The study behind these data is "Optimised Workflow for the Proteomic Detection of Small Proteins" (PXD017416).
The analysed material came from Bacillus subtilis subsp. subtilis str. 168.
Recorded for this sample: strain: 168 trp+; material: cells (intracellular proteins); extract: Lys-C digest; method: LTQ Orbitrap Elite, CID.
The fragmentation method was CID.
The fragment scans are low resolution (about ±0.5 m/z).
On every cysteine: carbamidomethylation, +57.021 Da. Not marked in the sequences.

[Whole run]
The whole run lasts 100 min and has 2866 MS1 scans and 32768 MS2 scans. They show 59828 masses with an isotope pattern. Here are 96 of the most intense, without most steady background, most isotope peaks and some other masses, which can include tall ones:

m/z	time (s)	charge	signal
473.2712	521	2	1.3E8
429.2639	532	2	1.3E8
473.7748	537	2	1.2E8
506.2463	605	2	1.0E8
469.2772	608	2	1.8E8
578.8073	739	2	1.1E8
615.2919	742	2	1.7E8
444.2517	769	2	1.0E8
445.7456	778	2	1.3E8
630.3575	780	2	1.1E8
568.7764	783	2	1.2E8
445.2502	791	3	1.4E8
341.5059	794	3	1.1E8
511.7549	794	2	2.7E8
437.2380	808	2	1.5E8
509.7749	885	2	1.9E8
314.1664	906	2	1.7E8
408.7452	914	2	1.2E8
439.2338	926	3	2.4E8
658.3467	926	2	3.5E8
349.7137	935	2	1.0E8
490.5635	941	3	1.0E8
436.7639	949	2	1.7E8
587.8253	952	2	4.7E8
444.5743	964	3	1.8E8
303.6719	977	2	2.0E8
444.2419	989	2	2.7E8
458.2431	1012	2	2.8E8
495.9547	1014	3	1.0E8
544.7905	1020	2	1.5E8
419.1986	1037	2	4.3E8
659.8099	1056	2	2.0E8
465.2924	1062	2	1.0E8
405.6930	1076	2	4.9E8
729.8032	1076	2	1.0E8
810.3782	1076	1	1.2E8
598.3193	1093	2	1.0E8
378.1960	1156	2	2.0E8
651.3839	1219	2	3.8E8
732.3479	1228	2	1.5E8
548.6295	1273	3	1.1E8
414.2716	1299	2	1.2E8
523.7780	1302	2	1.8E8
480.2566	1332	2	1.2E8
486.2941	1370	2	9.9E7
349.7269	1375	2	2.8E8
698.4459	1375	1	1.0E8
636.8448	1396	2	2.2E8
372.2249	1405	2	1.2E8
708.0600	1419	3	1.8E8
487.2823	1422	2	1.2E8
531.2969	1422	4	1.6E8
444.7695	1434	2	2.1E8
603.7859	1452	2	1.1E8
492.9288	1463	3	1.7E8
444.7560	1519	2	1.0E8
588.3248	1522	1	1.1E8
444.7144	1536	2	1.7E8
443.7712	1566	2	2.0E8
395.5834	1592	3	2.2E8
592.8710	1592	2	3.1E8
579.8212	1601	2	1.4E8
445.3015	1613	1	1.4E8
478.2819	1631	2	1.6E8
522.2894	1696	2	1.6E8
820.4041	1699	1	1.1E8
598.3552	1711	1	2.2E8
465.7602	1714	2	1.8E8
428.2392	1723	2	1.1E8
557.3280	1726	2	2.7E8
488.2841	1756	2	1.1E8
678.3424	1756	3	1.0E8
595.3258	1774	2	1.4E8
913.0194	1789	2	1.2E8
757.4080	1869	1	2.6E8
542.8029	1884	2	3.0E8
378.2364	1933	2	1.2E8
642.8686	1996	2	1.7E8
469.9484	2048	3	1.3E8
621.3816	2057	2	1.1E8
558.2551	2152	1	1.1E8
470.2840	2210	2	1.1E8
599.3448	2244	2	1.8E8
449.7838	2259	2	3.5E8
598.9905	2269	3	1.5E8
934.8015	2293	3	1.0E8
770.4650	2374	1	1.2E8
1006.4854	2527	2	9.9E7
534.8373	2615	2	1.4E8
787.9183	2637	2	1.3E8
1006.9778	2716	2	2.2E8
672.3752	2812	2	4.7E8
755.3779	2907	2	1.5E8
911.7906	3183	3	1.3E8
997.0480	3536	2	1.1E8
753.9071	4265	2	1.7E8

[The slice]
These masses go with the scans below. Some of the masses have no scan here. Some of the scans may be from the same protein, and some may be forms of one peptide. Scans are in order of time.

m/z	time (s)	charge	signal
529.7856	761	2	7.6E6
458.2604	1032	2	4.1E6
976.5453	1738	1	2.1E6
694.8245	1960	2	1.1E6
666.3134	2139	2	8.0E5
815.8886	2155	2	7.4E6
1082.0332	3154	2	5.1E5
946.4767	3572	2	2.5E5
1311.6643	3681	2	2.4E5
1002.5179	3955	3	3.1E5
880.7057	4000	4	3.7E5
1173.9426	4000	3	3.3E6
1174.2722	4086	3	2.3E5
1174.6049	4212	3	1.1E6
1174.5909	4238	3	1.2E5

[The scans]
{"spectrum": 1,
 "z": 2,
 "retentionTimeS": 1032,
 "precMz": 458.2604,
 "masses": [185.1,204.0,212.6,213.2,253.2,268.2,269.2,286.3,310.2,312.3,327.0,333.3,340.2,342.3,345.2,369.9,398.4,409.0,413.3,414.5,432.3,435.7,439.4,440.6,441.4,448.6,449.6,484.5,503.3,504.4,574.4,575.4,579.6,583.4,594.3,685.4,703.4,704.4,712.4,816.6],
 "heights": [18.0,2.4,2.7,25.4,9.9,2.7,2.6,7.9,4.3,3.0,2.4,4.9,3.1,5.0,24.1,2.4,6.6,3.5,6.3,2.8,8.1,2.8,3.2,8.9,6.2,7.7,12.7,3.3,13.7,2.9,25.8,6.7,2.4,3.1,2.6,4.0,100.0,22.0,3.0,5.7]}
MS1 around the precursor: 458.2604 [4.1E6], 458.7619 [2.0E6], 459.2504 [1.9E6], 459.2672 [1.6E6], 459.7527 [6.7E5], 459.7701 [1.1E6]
Top hit: no confident match

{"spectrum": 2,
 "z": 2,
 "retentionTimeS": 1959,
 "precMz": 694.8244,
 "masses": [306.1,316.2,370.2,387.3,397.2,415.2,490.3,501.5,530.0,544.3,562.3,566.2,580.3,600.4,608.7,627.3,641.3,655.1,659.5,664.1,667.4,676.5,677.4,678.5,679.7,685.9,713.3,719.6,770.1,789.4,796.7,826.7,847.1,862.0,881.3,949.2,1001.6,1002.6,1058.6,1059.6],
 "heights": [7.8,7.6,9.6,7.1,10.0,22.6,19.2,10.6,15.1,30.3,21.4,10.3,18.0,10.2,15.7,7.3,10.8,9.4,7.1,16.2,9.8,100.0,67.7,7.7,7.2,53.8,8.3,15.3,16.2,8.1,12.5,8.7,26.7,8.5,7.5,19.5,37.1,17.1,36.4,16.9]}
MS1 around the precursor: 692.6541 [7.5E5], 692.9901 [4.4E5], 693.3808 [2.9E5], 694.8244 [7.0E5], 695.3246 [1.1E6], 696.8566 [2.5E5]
Top hit: GDGTGPDIWNAASK (0.99)
From: Isocitrate dehydrogenase [NADP] (icd, P39126)
Annotation:
mz,ion
370.2,b5-18
490.3,y5
501.5,y9^2
530.0,y10^2
580.3,y11^2
659.5,y6-17
676.5,y6
685.9,parent-18^2
713.3,b8
789.4,y7
881.3,b9-18
1001.6,y9
1002.6,y9 iso1
1058.6,y10
1059.6,y10 iso1

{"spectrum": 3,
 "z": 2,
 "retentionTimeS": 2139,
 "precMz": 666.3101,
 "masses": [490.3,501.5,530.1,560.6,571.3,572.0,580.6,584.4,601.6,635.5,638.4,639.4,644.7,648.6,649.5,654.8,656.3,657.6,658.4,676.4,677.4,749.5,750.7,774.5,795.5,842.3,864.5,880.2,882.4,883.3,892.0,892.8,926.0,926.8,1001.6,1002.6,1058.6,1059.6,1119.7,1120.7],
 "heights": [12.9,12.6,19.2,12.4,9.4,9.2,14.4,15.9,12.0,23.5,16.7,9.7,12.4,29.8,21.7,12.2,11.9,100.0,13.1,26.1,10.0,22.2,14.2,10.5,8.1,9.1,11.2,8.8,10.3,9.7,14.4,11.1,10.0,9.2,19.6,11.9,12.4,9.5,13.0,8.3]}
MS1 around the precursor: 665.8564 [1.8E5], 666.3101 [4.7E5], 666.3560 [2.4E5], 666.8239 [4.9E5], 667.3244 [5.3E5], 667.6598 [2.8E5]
Relative to scan 2, the neutral mass is about 57.03 Da lighter. Recurring here: scan 2's y5, y6, y9, y9^2, y10, y10^2 and y11^2. Shifted by that mass: that scan's b8 to 656.3 (b7 here).
Top hit: DGTGPDIWNAASK (0.60)
From: Isocitrate dehydrogenase [NADP] (icd, P39126), if the peptide is right
Annotation:
mz,ion
490.3,y5
501.5,y9^2
530.1,y10^2
580.6,y11^2
638.4,b7-18
656.3,b7
657.6,parent-18^2
676.4,y6
677.4,y6 iso1
1001.6,y9
1002.6,y9 iso1
1058.6,y10
1059.6,y10 iso1

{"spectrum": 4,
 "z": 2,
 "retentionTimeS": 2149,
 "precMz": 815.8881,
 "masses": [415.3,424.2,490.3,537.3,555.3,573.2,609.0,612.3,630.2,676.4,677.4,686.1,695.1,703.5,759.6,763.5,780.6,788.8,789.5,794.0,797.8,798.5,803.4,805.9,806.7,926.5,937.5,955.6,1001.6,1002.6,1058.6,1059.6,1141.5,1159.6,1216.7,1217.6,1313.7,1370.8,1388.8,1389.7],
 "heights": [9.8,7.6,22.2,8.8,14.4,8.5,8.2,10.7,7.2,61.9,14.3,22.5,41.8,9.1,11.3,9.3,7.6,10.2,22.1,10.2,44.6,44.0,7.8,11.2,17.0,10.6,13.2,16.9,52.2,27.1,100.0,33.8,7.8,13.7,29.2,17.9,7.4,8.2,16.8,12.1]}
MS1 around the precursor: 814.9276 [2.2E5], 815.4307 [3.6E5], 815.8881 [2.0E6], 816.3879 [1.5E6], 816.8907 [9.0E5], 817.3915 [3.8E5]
Compared with scan 2, the neutral mass is about 242.13 Da heavier. The peaks in common include scan 2's y5, y6, y7, y9 and y10. Moved by the same mass: that scan's b8 to 955.6 (b10 here).
Top hit: IEGDGTGPDIWNAASK (0.99)
From: Isocitrate dehydrogenase [NADP] (icd, P39126)
Annotation:
mz,ion
415.3,b4
490.3,y5
555.3,b6-18
573.2,b6
609.0,y12^2
612.3,b7-18
630.2,b7
676.4,y6
677.4,y6 iso1
686.1,y14-18^2
695.1,y14^2
759.6,y15^2
789.5,y7
937.5,b10-18
955.6,b10
1001.6,y9
1002.6,y9 iso1
1058.6,y10
1059.6,y10 iso1
1141.5,b11
1159.6,y11
1216.7,y12
1217.6,y12 iso1
1313.7,y13-18
1370.8,y14-18
1388.8,y14
1389.7,y14 iso1

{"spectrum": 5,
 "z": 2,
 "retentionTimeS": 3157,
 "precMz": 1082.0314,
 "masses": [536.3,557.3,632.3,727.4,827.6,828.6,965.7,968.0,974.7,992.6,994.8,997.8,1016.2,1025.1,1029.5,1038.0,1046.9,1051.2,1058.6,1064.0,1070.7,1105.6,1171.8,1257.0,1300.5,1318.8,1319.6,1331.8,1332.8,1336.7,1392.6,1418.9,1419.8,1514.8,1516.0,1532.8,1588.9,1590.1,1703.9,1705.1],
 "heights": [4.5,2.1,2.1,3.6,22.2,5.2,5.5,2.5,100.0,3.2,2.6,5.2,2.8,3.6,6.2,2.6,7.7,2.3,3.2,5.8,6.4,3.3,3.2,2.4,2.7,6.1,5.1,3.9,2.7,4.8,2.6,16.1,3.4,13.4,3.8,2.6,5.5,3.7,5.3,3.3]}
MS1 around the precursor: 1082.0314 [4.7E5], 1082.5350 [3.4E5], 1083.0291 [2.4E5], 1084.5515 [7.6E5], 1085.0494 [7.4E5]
Top hit: NTPFN(+0.98)GISCTGWPVATIAAGK (0.95)
From: Dihydroorotase (pyrC, P25995)
Annotation:
mz,ion
557.3,b5-18
632.3,b6
727.4,b7-18
827.6,y9
828.6,y9 iso1
974.7,y19^2
992.6,b9
1025.1,y20^2
1070.7,y11
1171.8,y12
1318.8,b12-18
1331.8,y13
1332.8,y13 iso1
1336.7,b12
1418.9,y14
1419.8,y14 iso1
1514.8,b14-18
1516.0,b14-18 iso1
1532.8,b14
1588.9,y16
1590.1,y16 iso1
1703.9,y17
1705.1,y17 iso1

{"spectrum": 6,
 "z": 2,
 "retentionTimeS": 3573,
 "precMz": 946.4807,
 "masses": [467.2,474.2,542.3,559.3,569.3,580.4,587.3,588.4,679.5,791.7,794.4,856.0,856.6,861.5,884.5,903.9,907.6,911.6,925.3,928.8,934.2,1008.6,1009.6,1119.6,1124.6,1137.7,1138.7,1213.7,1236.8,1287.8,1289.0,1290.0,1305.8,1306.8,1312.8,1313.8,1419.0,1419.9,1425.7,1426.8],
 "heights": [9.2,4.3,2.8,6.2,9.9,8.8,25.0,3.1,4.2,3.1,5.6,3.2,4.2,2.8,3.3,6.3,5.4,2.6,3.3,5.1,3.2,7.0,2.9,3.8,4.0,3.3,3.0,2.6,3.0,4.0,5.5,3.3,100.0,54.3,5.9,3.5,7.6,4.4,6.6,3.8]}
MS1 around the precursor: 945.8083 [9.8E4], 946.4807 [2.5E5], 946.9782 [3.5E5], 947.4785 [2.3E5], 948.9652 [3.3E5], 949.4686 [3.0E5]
Top hit: TGEWLPAETLDVIREY (0.99)
From: Isocitrate dehydrogenase [NADP] (icd, P39126)
Annotation:
mz,ion
467.2,y3
474.2,b4
559.3,a5
569.3,b5-18 or y9^2
580.4,y4
587.3,b5
588.4,b5 iso1
679.5,y5
794.4,y6
884.5,b8
907.6,y7
1008.6,y8
1009.6,y8 iso1
1119.6,y9-18
1137.7,y9
1138.7,y9 iso1
1213.7,b11
1287.8,y11-18
1305.8,y11
1306.8,y11 iso1
1312.8,b12
1313.8,b12 iso1
1419.0,y12
1419.9,y12 iso1
1425.7,b13
1426.8,b13 iso1

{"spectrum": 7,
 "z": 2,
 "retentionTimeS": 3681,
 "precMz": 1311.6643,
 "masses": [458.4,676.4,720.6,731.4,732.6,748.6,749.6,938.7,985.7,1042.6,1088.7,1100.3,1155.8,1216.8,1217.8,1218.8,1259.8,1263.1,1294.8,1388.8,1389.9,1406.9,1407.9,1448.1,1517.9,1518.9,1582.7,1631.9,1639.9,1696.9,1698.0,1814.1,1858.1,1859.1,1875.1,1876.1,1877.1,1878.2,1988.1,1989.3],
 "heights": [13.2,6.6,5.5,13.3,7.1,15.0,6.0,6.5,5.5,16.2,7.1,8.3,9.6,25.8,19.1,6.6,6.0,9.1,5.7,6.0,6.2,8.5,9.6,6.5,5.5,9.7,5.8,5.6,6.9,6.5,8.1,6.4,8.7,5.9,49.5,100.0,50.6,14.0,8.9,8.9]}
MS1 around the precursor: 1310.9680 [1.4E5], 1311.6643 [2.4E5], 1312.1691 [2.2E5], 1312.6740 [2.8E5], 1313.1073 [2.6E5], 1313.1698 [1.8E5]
Top hit: VPNNPIIPFIEGDGTGPDIWNAASK (0.90)
From: Isocitrate dehydrogenase [NADP] (icd, P39126)
Annotation:
mz,ion
676.4,y6
720.6,a7
731.4,b7-17
748.6,b7
749.6,b7 iso1
985.7,y19-18^2
1088.7,b10-17
1216.8,b11-18 or y12
1389.9,b13-17
1406.9,b13
1517.9,y15
1875.1,y18
1988.1,y19
1989.3,y19 iso1

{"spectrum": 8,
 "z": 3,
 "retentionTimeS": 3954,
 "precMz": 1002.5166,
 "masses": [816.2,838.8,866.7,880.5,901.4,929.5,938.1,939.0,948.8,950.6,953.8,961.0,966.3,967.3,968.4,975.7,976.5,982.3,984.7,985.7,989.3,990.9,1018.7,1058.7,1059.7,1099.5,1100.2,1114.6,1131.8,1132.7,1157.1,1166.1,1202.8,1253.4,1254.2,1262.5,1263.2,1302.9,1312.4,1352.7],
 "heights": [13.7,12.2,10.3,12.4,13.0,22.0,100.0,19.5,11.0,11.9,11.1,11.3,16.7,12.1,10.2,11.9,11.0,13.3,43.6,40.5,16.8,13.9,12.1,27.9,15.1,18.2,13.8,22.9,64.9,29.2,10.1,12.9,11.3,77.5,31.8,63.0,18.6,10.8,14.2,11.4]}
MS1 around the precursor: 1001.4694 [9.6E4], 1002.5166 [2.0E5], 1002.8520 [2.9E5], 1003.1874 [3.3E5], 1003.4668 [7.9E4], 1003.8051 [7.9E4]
Top hit: GVLNVPNNPIIPFIEGDGTGPDIWNAASK (0.90)
From: Isocitrate dehydrogenase [NADP] (icd, P39126)
Annotation:
mz,ion
816.2,y16^2
938.1,y18^2
1018.7,b10
1058.7,y10
1059.7,y10 iso1
1099.5,y21^2
1114.6,b11-17
1131.8,b11
1132.7,b11 iso1
1262.5,y24^2

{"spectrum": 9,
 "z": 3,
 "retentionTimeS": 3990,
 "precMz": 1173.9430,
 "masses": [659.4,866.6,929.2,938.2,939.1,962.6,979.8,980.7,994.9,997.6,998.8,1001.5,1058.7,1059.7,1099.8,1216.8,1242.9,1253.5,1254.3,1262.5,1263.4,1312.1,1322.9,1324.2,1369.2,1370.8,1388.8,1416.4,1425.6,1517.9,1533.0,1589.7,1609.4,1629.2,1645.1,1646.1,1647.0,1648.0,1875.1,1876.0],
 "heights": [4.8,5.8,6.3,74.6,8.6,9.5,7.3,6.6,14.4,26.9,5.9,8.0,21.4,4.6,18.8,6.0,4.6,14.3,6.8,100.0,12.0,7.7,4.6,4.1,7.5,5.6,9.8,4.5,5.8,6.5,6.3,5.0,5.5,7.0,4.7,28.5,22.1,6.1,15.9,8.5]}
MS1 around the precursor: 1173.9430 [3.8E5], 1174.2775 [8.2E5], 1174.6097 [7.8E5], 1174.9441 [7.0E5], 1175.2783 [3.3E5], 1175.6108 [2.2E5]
Compared with scan 8, this peptide measures about 514.28 Da heavier. Shared peaks include that scan's y10, y18^2, y21^2 and y24^2. Moved by the same mass: scan 8's b10 to 1533.0 (b15 here), b11 to 1646.1 (b16 here).
Top hit: ITVSNGVLNVPNNPIIPFIEGDGTGPDIWNAASK (0.90)
From: Isocitrate dehydrogenase [NADP] (icd, P39126)
Annotation:
mz,ion
659.4,y6-17
929.2,y18-18^2
938.2,y18^2
979.8,b10-18
994.9,y19^2
997.6,b10
998.8,b10 iso1
1001.5,y9
1058.7,y10
1059.7,y10 iso1
1099.8,y21^2
1216.8,y12
1253.5,y24-18^2
1262.5,y24^2
1312.1,y25^2
1322.9,b13
1370.8,y14-18
1388.8,y14
1416.4,y27-18^2
1425.6,y27^2
1517.9,y15
1533.0,b15
1646.1,b16
1647.0,b16 iso1
1875.1,y18
1876.0,y18 iso1

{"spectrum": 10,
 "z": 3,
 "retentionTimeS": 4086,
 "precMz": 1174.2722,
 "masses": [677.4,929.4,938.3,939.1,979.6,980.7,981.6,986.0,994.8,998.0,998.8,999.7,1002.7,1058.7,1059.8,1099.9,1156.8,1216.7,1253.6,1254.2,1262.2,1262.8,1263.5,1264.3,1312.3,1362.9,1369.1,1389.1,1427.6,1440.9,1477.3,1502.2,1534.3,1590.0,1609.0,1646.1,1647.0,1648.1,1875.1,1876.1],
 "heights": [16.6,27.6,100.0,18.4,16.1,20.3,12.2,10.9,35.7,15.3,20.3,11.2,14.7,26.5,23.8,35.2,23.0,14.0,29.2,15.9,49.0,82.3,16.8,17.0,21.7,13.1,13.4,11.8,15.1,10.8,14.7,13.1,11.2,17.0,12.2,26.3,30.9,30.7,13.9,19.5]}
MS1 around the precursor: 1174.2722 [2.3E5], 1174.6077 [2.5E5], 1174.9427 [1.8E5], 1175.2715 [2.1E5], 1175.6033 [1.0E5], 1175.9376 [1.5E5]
Top hit: ITVSN(+0.98)GVLNVPNNPIIPFIEGDGTGPDIWNAASK (0.35); ITVSNGVLNVPNNPIIPFIEGDGTGPDIWN(+0.98)AASK (0.15); ITVSNGVLNVPN(+0.98)NPIIPFIEGDGTGPDIWNAASK (0.15); ITVSNGVLN(+0.98)VPNNPIIPFIEGDGTGPDIWNAASK (0.10)
The doubt is over which residue is modified.
From: Isocitrate dehydrogenase [NADP] (icd, P39126), if the peptide is right
Annotation (first sequence):
mz,ion
938.3,y18^2
980.7,b10-18
981.6,b10-18 iso1
994.8,y19^2
998.8,b10
999.7,b10 iso1
1002.7,b19^2
1058.7,y10
1099.9,y21^2
1156.8,y22^2
1216.7,y12
1262.2,y24^2
1369.1,y26^2
1609.0,b31^2
1647.0,b16
1648.1,b16 iso1
1875.1,y18
1876.1,y18 iso1

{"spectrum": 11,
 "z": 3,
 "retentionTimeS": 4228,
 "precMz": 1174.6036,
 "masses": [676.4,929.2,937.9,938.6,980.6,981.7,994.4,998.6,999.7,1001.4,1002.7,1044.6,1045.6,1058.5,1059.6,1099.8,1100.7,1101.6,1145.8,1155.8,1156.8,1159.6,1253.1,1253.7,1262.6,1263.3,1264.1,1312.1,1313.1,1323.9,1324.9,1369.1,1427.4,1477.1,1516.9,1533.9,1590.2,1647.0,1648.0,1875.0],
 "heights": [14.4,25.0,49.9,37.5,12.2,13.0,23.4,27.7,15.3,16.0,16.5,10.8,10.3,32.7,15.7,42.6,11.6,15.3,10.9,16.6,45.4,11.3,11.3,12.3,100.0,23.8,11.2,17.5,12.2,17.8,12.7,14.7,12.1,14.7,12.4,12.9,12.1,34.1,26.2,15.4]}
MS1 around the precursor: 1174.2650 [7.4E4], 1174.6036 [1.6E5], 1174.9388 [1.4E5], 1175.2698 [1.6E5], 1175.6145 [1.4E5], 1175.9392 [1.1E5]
Top hit: ITVSN(+0.98)GVLNVPNNPIIPFIEGDGTGPDIWNAASK picked at isotope +1 (0.35); ITVSN(+0.98)GVLNVPN(+0.98)NPIIPFIEGDGTGPDIWNAASK (0.25); ITVSN(+0.98)GVLNVPNN(+0.98)PIIPFIEGDGTGPDIWNAASK (0.10); ITVSNGVLNVPN(+0.98)NPIIPFIEGDGTGPDIWNAASK picked at isotope +1 (0.10)
From: Isocitrate dehydrogenase [NADP] (icd, P39126)
Annotation (first sequence):
mz,ion
676.4,y6
929.2,y18-18^2
937.9,y18^2
980.6,b10-18
981.7,b10-17
994.4,y19^2
998.6,b10
999.7,b10 iso1
1001.4,y9
1002.7,b19^2
1058.5,y10
1059.6,y10 iso1
1099.8,y21^2
1156.8,y22^2
1159.6,y11
1262.6,y24^2
1312.1,y25^2
1323.9,b13
1324.9,b13 iso1
1369.1,y26^2
1533.9,b15
1647.0,b16
1648.0,b16 iso1
1875.0,y18

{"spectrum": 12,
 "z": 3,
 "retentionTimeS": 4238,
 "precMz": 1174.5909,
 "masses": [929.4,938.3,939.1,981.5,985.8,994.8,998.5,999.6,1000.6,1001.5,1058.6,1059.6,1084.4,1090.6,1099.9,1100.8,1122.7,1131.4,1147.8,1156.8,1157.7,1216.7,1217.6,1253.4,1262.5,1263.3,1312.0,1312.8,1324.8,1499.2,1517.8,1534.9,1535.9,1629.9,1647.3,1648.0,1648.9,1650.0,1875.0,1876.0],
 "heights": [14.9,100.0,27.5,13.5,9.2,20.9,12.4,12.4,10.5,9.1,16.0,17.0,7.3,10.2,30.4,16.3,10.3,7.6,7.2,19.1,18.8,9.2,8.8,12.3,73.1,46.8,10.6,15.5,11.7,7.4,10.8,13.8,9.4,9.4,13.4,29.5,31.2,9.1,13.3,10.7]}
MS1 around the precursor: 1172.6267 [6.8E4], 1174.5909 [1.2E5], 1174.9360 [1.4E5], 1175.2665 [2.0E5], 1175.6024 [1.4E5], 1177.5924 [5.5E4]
Top hit: ITVSN(+0.98)GVLNVPN(+0.98)NPIIPFIEGDGTGPDIWNAASK (0.45); ITVSN(+0.98)GVLNVPNN(+0.98)PIIPFIEGDGTGPDIWNAASK (0.25); ITVSN(+0.98)GVLN(+0.98)VPNNPIIPFIEGDGTGPDIWNAASK (0.05); ITVSNGVLN(+0.98)VPN(+0.98)NPIIPFIEGDGTGPDIWNAASK (0.05)
The doubt is over which residue is modified.
From: Isocitrate dehydrogenase [NADP] (icd, P39126)
Annotation (first sequence):
mz,ion
938.3,y18^2
985.8,y19-18^2
994.8,y19^2
998.5,b10
1058.6,y10
1090.6,y21-18^2
1099.9,y21^2
1147.8,y22-18^2
1156.8,y22^2
1216.7,y12
1217.6,y12 iso1
1262.5,y24^2
1324.8,b13
1517.8,y15
1534.9,b15
1535.9,b15 iso1
1648.0,b16
1648.9,b16 iso1
1875.0,y18
1876.0,y18 iso1

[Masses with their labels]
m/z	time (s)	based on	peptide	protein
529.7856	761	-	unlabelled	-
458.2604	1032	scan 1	unlabelled	-
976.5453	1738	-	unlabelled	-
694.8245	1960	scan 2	GDGTGPDIWNAASK	icd
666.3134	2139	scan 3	DGTGPDIWNAASK (uncertain)	icd, if the peptide is right
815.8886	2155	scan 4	IEGDGTGPDIWNAASK	icd
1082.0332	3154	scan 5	NTPFN(+0.98)GISCTGWPVATIAAGK	pyrC
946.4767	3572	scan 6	TGEWLPAETLDVIREY	icd
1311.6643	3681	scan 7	VPNNPIIPFIEGDGTGPDIWNAASK	icd
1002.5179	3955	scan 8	GVLNVPNNPIIPFIEGDGTGPDIWNAASK	icd
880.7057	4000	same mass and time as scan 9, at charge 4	ITVSNGVLNVPNNPIIPFIEGDGTGPDIWNAASK	icd
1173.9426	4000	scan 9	ITVSNGVLNVPNNPIIPFIEGDGTGPDIWNAASK	icd
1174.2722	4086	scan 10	ITVSN(+0.98)GVLNVPNNPIIPFIEGDGTGPDIWNAASK (only a guess)	icd, if the peptide is right
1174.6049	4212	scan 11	ITVSN(+0.98)GVLNVPNNPIIPFIEGDGTGPDIWNAASK picked at isotope +1 (modification uncertain)	icd
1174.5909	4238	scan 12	ITVSN(+0.98)GVLNVPN(+0.98)NPIIPFIEGDGTGPDIWNAASK (site uncertain)	icd

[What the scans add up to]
- Scans 2, 4, 6, 7, 8, 9, 11 and 12: 6 peptides of Isocitrate dehydrogenase [NADP] (icd, P39126). These scans cover residues 7-40 and 71-86 of its 423 residues. Scans 3 and 10 may belong here too.